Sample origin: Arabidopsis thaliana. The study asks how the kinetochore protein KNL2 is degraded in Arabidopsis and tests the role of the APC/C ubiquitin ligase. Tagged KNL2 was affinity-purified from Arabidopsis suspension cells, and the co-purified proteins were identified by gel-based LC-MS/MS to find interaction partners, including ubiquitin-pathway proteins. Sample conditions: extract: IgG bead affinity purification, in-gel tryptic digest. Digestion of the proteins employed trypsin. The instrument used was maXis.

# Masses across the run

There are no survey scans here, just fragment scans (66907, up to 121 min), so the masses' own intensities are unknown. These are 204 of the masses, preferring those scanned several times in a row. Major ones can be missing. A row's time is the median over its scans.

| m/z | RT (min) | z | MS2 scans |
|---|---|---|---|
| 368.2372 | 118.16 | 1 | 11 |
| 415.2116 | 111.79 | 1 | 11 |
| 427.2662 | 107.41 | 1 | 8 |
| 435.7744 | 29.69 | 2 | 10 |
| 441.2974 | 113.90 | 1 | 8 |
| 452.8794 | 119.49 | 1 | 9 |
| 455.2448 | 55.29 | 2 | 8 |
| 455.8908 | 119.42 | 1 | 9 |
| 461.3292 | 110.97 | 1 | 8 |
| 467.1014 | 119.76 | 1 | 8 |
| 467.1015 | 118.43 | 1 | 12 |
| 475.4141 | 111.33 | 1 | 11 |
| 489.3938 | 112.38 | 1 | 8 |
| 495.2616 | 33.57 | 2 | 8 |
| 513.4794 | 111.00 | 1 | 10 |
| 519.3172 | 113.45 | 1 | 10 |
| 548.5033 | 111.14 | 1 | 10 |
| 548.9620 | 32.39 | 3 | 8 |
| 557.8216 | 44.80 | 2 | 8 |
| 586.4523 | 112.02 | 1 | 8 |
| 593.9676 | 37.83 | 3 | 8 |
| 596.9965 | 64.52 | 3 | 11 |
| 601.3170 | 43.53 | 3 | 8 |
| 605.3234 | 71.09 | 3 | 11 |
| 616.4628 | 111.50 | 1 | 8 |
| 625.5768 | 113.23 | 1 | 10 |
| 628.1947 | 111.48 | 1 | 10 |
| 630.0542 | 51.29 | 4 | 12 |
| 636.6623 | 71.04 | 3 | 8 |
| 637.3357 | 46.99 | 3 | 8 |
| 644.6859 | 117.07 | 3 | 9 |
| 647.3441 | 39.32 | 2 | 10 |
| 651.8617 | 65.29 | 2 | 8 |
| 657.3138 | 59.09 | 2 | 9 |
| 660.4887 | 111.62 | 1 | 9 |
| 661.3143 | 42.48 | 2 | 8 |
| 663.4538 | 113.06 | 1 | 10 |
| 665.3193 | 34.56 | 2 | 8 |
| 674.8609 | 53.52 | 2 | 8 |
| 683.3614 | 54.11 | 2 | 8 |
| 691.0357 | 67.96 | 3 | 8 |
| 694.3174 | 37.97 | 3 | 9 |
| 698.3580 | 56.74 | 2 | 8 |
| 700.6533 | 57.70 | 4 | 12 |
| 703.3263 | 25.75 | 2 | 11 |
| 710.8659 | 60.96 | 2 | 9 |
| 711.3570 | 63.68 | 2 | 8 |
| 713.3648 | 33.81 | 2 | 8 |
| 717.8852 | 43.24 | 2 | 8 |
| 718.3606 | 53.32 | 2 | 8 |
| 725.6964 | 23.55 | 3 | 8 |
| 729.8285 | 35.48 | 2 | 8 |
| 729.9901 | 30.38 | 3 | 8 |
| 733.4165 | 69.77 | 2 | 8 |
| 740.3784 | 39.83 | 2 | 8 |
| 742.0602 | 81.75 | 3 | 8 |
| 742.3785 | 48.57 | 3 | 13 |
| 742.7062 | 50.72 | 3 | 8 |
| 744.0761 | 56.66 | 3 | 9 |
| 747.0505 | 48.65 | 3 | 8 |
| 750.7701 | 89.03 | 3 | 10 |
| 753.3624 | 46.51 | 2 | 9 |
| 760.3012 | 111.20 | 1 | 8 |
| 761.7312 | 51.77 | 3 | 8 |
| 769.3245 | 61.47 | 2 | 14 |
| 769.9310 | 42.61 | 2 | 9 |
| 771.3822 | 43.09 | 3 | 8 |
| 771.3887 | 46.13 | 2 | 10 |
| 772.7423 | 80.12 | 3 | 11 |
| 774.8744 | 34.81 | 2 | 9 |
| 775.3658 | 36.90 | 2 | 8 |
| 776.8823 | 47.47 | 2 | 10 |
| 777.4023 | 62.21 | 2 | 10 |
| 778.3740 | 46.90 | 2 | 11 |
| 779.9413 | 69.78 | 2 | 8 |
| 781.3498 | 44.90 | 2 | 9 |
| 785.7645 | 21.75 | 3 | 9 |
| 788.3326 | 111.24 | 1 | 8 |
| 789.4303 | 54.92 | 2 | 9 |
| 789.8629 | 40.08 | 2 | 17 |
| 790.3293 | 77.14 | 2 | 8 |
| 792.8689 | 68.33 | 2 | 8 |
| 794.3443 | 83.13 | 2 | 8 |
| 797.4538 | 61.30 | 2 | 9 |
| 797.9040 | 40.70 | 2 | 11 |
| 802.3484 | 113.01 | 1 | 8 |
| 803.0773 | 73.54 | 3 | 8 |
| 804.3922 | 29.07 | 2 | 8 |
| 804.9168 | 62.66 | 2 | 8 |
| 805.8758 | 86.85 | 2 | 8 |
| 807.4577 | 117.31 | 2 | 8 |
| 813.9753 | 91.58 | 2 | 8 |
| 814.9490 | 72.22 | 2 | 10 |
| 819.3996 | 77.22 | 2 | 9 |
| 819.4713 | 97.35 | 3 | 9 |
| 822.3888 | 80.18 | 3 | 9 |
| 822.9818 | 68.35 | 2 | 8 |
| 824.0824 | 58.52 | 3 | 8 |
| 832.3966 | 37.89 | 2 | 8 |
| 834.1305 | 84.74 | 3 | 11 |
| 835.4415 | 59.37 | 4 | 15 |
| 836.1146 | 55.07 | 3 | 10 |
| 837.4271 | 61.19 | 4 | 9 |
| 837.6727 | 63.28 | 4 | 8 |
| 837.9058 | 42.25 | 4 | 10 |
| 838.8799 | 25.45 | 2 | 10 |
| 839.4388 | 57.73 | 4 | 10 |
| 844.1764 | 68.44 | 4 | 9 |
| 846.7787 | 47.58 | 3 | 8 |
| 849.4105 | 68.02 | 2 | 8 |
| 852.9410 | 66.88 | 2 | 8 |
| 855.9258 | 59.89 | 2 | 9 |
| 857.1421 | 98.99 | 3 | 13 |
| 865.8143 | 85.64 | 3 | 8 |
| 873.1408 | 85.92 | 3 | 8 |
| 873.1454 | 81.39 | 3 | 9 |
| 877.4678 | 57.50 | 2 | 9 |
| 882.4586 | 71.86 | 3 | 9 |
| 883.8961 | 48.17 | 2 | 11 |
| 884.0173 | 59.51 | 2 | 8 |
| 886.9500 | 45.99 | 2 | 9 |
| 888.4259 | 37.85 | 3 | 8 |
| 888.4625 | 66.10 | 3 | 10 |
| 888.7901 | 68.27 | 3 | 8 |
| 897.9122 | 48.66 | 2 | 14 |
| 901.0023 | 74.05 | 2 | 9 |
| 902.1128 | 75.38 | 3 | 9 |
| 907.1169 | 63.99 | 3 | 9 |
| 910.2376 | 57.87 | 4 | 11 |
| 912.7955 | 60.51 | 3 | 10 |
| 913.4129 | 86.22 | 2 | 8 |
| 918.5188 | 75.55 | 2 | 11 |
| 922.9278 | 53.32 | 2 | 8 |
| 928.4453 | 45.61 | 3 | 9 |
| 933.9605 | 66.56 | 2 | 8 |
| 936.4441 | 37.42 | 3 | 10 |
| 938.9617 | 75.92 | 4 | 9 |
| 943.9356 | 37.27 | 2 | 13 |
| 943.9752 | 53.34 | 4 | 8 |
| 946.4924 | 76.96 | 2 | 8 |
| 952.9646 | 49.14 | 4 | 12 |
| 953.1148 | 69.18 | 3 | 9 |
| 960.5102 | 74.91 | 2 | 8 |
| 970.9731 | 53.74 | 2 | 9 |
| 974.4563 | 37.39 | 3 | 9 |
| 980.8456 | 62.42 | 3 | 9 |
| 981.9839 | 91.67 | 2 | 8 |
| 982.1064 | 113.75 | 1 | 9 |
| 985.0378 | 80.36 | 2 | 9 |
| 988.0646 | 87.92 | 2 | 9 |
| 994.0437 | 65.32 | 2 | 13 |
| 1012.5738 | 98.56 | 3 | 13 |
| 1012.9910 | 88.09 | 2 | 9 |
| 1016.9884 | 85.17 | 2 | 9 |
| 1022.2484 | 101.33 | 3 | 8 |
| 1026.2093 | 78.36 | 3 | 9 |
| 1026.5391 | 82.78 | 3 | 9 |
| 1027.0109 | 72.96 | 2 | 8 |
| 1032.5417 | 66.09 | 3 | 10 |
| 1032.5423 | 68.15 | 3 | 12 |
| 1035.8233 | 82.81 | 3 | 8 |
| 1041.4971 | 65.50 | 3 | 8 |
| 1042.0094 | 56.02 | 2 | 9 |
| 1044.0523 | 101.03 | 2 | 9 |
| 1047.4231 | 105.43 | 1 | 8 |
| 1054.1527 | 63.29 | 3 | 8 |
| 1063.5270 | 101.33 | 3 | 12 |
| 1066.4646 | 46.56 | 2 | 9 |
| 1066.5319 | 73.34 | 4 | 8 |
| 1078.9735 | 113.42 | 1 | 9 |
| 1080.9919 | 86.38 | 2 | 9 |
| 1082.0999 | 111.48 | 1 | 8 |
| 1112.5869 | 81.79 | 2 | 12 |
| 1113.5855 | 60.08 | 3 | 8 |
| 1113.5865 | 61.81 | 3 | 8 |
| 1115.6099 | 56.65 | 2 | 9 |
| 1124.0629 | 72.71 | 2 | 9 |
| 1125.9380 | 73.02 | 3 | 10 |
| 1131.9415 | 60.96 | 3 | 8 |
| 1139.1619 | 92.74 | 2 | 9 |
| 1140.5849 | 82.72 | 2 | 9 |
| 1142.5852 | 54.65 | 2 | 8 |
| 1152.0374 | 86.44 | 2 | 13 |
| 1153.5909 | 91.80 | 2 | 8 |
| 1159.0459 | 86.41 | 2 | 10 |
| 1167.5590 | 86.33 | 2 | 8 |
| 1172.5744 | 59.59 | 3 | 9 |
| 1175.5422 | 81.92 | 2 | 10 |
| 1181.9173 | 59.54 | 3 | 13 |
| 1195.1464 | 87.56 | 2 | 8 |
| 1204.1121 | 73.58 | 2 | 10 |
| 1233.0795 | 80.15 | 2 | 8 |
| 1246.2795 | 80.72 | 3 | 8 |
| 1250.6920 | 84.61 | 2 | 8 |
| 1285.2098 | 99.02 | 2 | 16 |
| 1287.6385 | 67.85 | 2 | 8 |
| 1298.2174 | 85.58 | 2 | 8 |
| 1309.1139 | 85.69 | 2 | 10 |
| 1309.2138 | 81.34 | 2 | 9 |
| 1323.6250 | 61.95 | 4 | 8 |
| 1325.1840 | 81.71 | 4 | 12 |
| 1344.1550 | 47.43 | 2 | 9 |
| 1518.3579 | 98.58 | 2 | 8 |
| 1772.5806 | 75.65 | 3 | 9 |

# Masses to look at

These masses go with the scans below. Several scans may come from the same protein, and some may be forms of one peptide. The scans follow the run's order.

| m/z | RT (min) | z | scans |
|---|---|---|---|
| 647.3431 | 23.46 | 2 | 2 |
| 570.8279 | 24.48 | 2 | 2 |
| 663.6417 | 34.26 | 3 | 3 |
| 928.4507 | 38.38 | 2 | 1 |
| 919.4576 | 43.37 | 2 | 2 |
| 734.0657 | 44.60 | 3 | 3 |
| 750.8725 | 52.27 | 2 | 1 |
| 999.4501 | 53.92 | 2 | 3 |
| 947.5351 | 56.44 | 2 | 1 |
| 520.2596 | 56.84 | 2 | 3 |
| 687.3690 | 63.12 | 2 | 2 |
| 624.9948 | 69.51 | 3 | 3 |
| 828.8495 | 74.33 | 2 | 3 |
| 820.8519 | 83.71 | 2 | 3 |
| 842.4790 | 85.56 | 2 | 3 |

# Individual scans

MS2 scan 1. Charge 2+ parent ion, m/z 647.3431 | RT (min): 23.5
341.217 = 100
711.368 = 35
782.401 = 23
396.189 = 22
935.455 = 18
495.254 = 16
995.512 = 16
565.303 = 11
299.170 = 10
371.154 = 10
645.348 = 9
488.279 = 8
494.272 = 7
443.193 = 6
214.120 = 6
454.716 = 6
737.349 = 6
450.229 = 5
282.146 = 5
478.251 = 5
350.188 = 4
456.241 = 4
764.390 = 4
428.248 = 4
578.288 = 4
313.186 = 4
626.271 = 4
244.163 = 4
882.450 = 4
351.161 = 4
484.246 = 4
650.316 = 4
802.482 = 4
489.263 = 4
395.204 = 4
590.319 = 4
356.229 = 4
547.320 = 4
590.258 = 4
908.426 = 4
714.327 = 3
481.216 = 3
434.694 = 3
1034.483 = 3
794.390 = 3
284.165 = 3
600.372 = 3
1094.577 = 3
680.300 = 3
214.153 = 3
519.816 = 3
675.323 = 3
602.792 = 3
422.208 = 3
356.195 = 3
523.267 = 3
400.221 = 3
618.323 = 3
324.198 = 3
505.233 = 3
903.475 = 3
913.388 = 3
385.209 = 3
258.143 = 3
Plausible peptides:
1) QAVNVAPASDPPK, 99%
Protein: ADP-ribosylation factor GTPase-activating protein AGD5 (AGD5, Q9FL69)
Labelled peaks:
- VN internal, 214.120
- y2, 244.163
- b3-NH3, 282.146
- b3, 299.170
- VNV internal, 313.186
- y3, 341.217
- PASD internal, 371.154
- b4-H2O, 395.204
- b4-NH3, 396.189
- y4, 456.241
- b5-H2O, 494.272
- b5-NH3, 495.254
- b6-H2O, 565.303
- y7, 711.368
- y8-H2O, 764.390
- y8, 782.401
- b10-H2O, 935.455
- y10, 995.512
- y11, 1094.577

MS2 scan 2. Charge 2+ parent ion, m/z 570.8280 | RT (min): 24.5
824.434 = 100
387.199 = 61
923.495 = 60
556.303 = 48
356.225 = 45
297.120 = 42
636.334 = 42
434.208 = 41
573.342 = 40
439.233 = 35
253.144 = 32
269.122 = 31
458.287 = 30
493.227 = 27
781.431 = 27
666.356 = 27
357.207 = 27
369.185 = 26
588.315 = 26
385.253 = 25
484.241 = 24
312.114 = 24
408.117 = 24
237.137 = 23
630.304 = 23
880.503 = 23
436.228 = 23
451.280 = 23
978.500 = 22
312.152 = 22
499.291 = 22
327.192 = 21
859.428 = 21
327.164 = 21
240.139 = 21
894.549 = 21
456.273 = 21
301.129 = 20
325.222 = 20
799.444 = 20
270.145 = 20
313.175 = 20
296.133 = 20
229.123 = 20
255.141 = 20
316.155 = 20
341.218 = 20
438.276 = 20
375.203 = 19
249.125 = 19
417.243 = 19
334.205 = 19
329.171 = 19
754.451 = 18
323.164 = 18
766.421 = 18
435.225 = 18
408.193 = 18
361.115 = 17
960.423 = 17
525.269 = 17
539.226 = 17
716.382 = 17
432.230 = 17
Plausible peptides: no reliable match

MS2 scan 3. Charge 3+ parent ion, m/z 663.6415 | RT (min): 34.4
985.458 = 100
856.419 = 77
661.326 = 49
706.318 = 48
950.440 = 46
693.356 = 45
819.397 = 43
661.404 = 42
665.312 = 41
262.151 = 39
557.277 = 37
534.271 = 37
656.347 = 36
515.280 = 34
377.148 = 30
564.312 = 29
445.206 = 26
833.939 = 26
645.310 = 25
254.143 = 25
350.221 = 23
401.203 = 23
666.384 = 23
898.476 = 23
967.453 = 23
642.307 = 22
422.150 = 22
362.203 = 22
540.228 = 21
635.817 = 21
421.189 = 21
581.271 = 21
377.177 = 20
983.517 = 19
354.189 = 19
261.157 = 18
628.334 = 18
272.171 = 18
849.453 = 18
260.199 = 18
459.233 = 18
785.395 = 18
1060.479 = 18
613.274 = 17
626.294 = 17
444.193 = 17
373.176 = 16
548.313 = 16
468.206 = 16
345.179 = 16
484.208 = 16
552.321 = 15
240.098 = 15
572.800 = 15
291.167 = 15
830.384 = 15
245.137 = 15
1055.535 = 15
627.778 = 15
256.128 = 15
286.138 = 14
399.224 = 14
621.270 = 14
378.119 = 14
Plausible peptides: unknown

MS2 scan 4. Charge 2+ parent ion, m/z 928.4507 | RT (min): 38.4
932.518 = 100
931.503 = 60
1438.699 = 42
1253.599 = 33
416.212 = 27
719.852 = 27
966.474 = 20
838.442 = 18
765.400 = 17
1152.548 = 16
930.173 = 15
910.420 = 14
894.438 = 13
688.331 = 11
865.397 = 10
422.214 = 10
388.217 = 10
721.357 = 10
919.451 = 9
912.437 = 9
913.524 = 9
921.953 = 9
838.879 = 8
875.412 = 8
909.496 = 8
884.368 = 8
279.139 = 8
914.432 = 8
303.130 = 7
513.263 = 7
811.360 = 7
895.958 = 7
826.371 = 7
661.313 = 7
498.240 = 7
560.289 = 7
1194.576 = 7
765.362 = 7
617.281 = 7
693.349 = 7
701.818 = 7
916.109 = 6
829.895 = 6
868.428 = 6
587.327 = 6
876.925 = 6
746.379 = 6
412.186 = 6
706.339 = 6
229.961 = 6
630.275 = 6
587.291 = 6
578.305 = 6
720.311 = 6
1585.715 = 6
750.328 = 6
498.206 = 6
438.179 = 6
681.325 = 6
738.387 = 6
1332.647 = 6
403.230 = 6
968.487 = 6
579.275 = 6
Plausible peptides:
1) STNLPFSQQSAATVAM(ox)GK selected as M+2, 35%
2) STN(deam)LPFSQQSAATVAM(ox)GK selected as M+1, 15%
Protein: Mitogen-activated protein kinase 20 (MPK20, Q9SJG9), if the peptide is right
Labelled peaks for the leading candidate:
- b3, 303.130
- a4, 388.217
- b4, 416.212
- b5, 513.263
- y7, 693.349
- y14++, 719.852
- y8-H2O, 746.379
- b8, 875.412
- y12, 1194.576
- y14, 1438.699

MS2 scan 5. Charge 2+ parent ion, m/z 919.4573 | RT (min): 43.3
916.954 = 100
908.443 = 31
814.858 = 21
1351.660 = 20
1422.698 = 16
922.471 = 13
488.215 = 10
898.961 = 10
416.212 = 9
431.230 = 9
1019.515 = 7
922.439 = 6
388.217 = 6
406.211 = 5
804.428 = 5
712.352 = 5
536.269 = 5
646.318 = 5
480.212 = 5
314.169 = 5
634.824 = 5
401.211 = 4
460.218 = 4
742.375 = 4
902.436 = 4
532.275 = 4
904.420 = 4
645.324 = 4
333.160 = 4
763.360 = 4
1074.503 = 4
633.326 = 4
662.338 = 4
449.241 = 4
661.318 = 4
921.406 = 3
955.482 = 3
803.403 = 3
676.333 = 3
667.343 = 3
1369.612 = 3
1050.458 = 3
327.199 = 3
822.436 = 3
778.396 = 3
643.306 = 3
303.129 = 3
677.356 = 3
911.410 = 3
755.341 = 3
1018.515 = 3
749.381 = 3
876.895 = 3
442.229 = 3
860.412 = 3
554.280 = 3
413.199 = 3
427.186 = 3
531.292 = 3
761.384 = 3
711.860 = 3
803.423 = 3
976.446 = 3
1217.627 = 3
Plausible peptides:
1) STNLPFSQQSAATVAMGK, 60%
Protein: Mitogen-activated protein kinase 20 (MPK20, Q9SJG9), if the peptide is right
Labelled peaks:
- b3, 303.129
- a4, 388.217
- y4, 406.211
- b4, 416.212
- b6-NH3, 643.306
- y7, 677.356
- y14++, 711.860
- y14, 1422.698

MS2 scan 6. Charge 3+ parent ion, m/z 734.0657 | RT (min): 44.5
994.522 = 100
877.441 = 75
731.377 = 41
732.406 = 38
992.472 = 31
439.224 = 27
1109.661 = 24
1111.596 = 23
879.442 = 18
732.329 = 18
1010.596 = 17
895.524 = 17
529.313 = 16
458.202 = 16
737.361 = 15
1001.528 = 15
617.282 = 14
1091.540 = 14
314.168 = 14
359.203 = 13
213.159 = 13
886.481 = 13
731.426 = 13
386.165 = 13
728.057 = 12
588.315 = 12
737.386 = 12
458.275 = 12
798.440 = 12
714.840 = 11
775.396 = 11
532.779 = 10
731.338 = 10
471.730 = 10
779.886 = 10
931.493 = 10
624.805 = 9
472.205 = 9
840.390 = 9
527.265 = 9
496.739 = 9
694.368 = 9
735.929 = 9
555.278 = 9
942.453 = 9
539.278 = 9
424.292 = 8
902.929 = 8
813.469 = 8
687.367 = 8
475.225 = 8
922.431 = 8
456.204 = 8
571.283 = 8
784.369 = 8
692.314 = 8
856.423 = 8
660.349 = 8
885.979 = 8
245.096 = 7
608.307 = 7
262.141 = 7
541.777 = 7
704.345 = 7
Plausible peptides:
1) VLSESGLKPVVVDPNQDLYK, 90%
Protein: Probable E3 ubiquitin-protein ligase ARI13 (ARI13, Q9FFN9)
Labelled peaks:
- b2, 213.159
- KPVV internal, 424.292
- y7++, 439.224
- y8++, 496.739
- b6-H2O, 555.278
- precursor-H2O+++, 728.057
- PNQDLY internal, 731.338
- y7, 877.441
- y16++, 886.481
- y8, 992.472
- y18++, 994.522
- b10, 1010.596
- y9, 1091.540
- b11, 1109.661

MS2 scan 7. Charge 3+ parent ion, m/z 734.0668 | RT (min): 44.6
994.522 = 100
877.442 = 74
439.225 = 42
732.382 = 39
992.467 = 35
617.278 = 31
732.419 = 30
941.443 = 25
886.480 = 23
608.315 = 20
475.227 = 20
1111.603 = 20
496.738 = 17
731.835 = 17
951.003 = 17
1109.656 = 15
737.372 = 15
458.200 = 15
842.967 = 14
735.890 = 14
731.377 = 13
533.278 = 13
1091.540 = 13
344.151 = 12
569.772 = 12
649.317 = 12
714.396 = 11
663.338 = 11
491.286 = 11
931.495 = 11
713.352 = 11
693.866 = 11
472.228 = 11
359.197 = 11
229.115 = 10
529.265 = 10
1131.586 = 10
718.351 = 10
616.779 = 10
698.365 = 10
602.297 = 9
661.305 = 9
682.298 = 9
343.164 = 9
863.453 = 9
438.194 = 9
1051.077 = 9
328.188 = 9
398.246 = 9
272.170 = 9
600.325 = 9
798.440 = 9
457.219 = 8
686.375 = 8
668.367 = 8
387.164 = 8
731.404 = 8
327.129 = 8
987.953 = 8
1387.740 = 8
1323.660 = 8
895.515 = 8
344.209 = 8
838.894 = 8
Same precursor as scan 6 and at about the same time. The peaks in common include that scan's b11, y7, y7++, y8, y8++, y9, y16++ and y18++.
Plausible peptides:
1) VLSESGLKPVVVDPNQDLYK, 99%
Protein: Probable E3 ubiquitin-protein ligase ARI13 (ARI13, Q9FFN9)
Labelled peaks:
- DPN internal, 327.129
- y7++, 439.225
- y8++, 496.738
- y5-NH3, 649.317
- b7-H2O, 668.367
- b7, 686.375
- y12++, 693.866
- y15++, 842.967
- y7, 877.442
- y16++, 886.480
- y17++, 951.003
- y8, 992.467
- y18++, 994.522
- y9, 1091.540
- b11, 1109.656

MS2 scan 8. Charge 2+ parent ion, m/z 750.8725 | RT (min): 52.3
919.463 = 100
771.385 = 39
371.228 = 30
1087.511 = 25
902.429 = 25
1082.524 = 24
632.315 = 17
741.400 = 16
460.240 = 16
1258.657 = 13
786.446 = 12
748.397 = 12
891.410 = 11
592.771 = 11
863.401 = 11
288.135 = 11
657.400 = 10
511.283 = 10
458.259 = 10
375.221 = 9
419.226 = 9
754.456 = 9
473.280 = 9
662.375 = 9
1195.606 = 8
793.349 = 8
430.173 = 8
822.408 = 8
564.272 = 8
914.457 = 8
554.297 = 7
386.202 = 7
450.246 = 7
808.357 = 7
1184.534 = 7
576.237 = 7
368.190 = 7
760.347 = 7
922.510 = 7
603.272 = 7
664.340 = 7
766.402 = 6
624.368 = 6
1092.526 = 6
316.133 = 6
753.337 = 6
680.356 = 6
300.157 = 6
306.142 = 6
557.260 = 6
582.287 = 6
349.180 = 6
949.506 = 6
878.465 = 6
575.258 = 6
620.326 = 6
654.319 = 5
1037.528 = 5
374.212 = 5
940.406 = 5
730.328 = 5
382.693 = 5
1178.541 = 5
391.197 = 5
Plausible peptides:
1) ASFLYPSAVDQFR, 90%
Protein: Mitogen-activated protein kinase 20 (MPK20, Q9SJG9)
Labelled peaks:
- b3-H2O, 288.135
- b3, 306.142
- y6++, 368.190
- b4, 419.226
- y3, 450.246
- y8++, 460.240
- a5, 554.297
- b5-H2O, 564.272
- b5, 582.287
- y5, 664.340
- y7, 822.408
- y8-NH3, 902.429
- y8, 919.463
- y9, 1082.524
- y10, 1195.606

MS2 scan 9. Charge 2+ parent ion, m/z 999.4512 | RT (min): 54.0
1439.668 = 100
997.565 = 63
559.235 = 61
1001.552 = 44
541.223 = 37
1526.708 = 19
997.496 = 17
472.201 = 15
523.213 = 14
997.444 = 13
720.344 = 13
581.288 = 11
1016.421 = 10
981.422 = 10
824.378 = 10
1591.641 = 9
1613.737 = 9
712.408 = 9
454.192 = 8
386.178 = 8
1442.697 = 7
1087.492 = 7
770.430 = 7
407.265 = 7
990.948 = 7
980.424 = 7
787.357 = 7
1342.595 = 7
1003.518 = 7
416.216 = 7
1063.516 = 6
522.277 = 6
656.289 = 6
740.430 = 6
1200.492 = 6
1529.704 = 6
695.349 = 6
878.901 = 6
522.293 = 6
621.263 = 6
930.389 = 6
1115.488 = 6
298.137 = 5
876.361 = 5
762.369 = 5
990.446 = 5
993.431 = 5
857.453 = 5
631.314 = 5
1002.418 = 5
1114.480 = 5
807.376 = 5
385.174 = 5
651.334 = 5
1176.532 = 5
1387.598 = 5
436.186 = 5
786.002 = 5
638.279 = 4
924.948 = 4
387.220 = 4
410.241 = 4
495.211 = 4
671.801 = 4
Plausible peptides:
1) PAESSSPPASSSDFEDLFK, 99%
Protein: ADP-ribosylation factor GTPase-activating protein AGD5 (AGD5, Q9FL69)
Labelled peaks:
- b3, 298.137
- b4, 385.174
- y3, 407.265
- b5-H2O, 454.192
- b5, 472.201
- y4, 522.293
- b6-H2O, 541.223
- b6, 559.235
- b7-H2O, 638.279
- y5, 651.334
- b7, 656.289
- y12++, 671.801
- y13++, 720.344
- y15++, 807.376
- b9, 824.378
- b11-H2O, 980.424
- precursor-H2O++, 990.446
- precursor-NH3++, 990.948
- y9, 1087.492
- b13, 1200.492
- y12, 1342.595
- y13, 1439.668
- y14, 1526.708
- b16, 1591.641
- y15, 1613.737

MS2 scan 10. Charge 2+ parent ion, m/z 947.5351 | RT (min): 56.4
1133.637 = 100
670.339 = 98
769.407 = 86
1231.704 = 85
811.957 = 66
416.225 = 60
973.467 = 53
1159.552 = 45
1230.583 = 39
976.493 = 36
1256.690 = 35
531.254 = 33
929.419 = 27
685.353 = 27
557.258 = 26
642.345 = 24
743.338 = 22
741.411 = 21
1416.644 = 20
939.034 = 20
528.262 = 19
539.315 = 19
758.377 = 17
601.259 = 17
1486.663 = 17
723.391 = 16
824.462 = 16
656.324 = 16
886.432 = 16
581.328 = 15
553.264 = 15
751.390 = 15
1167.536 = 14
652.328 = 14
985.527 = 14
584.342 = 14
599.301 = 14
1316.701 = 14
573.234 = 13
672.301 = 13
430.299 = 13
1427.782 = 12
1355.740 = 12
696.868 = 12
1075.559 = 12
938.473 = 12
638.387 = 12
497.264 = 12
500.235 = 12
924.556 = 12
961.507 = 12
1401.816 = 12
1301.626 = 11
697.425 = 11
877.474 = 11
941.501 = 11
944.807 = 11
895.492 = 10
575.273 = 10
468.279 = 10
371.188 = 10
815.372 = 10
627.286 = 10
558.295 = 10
Plausible peptides:
1) VATPVAVDAAQQEAIAVLK, 90%
Protein: SLH domain-containing protein (Q9LI75)
Labelled peaks:
- y4, 430.299
- b5, 468.279
- b6, 539.315
- b7, 638.387
- y16++, 811.957
- b9, 824.462
- b10-H2O, 877.474
- b10, 895.492
- precursor-NH3++, 939.034
- y12, 1256.690
- y13, 1355.740

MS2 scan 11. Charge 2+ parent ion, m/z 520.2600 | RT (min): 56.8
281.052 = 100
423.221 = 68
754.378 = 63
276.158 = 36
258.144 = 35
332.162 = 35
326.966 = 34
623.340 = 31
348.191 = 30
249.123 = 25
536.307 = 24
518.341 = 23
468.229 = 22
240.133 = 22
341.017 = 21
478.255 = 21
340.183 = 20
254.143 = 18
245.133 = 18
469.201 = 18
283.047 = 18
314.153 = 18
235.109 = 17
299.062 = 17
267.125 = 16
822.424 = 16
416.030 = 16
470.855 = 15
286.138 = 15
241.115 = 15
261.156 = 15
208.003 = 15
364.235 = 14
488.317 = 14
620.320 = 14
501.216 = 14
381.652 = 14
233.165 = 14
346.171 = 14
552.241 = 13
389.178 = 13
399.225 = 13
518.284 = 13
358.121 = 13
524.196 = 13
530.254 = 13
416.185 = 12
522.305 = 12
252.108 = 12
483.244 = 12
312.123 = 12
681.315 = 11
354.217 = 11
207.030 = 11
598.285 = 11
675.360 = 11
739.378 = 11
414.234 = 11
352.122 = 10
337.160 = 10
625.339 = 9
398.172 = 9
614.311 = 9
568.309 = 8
Plausible peptides:
1) GDIMSLFEK, 99%
Protein: ADP-ribosylation factor GTPase-activating protein AGD5 (AGD5, Q9FL69)
Labelled peaks:
- a3, 258.144
- y2, 276.158
- b3, 286.138
- IMS-H2O internal, 314.153
- IMS internal, 332.162
- SLF internal, 348.191
- y3, 423.221
- y4, 536.307
- y5, 623.340
- y6, 754.378

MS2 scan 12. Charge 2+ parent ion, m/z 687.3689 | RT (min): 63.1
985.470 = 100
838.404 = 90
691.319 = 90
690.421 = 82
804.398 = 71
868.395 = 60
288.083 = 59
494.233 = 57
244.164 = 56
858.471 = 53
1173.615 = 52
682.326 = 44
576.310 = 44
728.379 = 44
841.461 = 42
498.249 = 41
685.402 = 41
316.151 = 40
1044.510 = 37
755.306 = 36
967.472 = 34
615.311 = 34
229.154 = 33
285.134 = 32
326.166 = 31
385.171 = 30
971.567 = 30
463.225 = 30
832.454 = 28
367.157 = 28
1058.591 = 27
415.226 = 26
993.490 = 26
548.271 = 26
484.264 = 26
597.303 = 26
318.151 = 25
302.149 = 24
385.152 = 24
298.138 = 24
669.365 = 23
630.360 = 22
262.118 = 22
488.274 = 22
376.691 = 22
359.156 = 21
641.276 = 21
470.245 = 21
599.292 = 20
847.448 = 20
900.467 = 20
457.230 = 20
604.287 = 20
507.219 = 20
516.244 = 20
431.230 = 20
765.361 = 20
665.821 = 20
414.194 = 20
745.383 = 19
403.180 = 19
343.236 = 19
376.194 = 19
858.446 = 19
Plausible peptides:
1) SIDSLIDWTVPK, 99%
Protein: Probable acyl-activating enzyme 5, peroxisomal (AAE5, Q9FFE6)
Labelled peaks:
- y2, 244.164
- b3-H2O, 298.138
- b3, 316.151
- y3, 343.236
- b4-H2O, 385.171
- b4, 403.180
- b5-H2O, 498.249
- IDWT internal, 516.244
- y5, 630.360
- y6, 745.383
- y7-NH3, 841.461
- y7, 858.471
- y8, 971.567
- y9, 1058.591
- y10, 1173.615

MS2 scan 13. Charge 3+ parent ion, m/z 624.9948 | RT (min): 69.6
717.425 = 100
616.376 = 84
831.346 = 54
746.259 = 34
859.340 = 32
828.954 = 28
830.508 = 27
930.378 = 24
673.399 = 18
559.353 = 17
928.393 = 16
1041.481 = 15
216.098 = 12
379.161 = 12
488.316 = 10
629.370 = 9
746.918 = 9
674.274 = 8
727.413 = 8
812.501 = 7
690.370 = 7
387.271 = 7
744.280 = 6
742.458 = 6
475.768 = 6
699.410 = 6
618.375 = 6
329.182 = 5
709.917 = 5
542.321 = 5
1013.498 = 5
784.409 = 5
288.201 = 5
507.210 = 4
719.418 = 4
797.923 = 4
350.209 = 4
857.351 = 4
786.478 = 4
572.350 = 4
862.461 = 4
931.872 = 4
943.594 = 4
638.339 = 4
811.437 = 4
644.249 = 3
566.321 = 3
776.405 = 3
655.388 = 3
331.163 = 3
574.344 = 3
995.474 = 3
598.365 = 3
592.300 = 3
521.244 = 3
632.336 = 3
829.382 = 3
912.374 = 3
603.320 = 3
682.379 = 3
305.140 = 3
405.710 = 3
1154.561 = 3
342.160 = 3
Plausible peptides: no peptide assigned

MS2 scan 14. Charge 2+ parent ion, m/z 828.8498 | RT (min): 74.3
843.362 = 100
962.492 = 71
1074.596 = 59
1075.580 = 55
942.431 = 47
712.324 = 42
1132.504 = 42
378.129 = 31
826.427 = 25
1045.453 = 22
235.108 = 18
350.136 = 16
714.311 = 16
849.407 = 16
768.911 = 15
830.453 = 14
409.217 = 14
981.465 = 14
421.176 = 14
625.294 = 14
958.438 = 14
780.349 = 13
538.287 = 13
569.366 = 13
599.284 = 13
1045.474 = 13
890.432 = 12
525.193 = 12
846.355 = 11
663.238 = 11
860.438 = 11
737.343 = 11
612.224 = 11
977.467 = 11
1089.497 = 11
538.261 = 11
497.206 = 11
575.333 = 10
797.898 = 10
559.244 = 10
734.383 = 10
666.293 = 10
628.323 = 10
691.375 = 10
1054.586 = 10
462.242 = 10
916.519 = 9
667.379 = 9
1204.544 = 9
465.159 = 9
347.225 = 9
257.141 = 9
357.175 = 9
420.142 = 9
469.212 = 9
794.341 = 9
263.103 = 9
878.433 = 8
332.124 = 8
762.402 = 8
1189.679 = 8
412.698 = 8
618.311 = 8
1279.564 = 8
Plausible peptides:
1) DFDFSSLMDGM(ox)FTK, 99%
Protein: ADP-ribosylation factor GTPase-activating protein AGD5 (AGD5, Q9FL69)
Labelled peaks:
- a2, 235.108
- b2, 263.103
- a3, 350.136
- b3, 378.129
- a4, 497.206
- b4, 525.193
- y5, 599.284
- b5, 612.224
- y6, 714.311
- b7-H2O, 794.341
- y8, 958.438
- y9-CH4SO, 981.465
- y9, 1045.474
- y10, 1132.504
- y11, 1279.564

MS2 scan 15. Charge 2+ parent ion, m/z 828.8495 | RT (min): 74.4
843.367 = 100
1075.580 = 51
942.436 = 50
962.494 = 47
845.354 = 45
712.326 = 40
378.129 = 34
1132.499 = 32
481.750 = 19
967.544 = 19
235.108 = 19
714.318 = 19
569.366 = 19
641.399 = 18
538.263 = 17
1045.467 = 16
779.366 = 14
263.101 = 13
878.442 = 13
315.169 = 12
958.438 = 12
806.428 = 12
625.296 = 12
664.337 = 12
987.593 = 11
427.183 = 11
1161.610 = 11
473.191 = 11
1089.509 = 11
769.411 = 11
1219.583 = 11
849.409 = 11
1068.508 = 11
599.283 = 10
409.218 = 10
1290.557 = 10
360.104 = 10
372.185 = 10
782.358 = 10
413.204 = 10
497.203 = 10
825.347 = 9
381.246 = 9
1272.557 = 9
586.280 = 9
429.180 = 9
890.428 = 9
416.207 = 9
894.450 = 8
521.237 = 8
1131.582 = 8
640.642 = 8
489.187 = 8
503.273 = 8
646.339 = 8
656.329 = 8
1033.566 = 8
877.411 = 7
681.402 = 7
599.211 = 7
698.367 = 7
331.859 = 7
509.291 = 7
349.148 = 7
Same precursor as scan 14 and at about the same time. Shared peaks include that scan's b2, b3, y5, y6, y8, y9 and y10.
Plausible peptides:
1) DFDFSSLMDGM(ox)FTK, 99%
Protein: ADP-ribosylation factor GTPase-activating protein AGD5 (AGD5, Q9FL69)
Labelled peaks:
- a2, 235.108
- b2, 263.101
- b3, 378.129
- y5, 599.283
- y6, 714.318
- y7, 845.354
- y8, 958.438
- y9, 1045.467
- y10-CH4SO, 1068.508
- y10, 1132.499

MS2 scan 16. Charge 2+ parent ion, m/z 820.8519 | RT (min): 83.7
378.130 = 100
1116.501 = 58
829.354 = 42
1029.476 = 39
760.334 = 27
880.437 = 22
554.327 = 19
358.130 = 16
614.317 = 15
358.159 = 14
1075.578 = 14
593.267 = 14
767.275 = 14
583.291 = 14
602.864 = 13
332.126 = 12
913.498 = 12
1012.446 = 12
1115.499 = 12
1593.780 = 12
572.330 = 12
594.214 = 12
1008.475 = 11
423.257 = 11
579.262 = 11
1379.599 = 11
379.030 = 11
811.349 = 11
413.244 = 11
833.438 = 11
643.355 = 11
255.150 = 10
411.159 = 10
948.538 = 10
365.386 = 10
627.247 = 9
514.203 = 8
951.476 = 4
Compared with scan 15, this peptide measures about 16.00 Da lighter. The peaks in common include scan 15's b3. Moved by the same mass: that scan's y5 to 583.291, y7 to 829.354, y9 to 1029.476, y10 to 1116.501.
Plausible peptides:
1) DFDFSSLMDGMFTK, 90%
Protein: ADP-ribosylation factor GTPase-activating protein AGD5 (AGD5, Q9FL69)
Labelled peaks:
- b3, 378.130
- y5, 583.291
- b5-H2O, 594.214
- y7-H2O, 811.349
- y7, 829.354
- y9-NH3, 1012.446
- y9, 1029.476
- y10, 1116.501

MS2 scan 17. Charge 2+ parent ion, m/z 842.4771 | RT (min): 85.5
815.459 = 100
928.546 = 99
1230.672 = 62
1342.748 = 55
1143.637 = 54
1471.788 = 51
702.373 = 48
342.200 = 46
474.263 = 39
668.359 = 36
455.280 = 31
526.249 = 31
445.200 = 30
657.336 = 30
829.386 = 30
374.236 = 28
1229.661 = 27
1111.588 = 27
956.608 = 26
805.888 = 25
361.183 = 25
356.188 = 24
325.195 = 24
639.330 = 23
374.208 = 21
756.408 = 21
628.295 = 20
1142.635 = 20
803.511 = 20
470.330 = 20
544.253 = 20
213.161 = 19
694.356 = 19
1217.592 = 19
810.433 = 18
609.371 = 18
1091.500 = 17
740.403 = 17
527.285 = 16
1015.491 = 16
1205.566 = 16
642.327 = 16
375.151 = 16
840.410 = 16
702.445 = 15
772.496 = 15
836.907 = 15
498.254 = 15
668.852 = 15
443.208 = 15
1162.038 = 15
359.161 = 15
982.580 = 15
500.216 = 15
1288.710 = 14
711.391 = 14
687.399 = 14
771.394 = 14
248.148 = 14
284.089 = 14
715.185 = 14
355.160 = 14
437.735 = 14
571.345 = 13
Plausible peptides:
1) VIELSDVILEVLDAR, 99%
Protein: Guanine nucleotide-binding protein-like NSN1 (NSN1, Q9M8Z5)
Labelled peaks:
- b2, 213.161
- b3, 342.200
- y3, 361.183
- b4, 455.280
- y4, 474.263
- b6-H2O, 639.330
- b6, 657.336
- y6, 702.373
- b7, 756.408
- y7, 815.459
- y8, 928.546
- b9, 982.580
- y10, 1142.635
- y11, 1229.661
- y12, 1342.748
- y13, 1471.788

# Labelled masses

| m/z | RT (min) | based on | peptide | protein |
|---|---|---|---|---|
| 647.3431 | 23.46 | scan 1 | QAVNVAPASDPPK | AGD5 |
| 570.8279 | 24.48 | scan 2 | unassigned | - |
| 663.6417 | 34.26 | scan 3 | unassigned | - |
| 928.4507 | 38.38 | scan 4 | STNLPFSQQSAATVAM(ox)GK selected as M+2 (only a guess) | MPK20, if the peptide is right |
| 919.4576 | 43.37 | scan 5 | STNLPFSQQSAATVAMGK (uncertain) | MPK20, if the peptide is right |
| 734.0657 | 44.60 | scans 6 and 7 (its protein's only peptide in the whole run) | VLSESGLKPVVVDPNQDLYK | ARI13 (rests on one peptide) |
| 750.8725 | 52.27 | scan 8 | ASFLYPSAVDQFR | MPK20 |
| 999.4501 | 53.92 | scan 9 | PAESSSPPASSSDFEDLFK | AGD5 |
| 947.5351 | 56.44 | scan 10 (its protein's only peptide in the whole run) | VATPVAVDAAQQEAIAVLK | SLH domain-containing protein (Q9LI75) (rests on one peptide) |
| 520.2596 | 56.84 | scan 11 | GDIMSLFEK | AGD5 |
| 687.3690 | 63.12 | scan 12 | SIDSLIDWTVPK | AAE5 |
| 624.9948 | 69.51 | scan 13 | unassigned | - |
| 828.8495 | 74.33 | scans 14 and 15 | DFDFSSLMDGM(ox)FTK | AGD5 |
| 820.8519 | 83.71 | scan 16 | DFDFSSLMDGMFTK | AGD5 |
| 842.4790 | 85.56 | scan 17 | VIELSDVILEVLDAR | NSN1 |

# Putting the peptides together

- Scans 1, 9, 11, 14, 15 and 16: 4 peptides of ADP-ribosylation factor GTPase-activating protein AGD5 (AGD5, Q9FL69). These scans cover residues 213-225, 280-298, 314-322 and 469-482 of its 483 residues.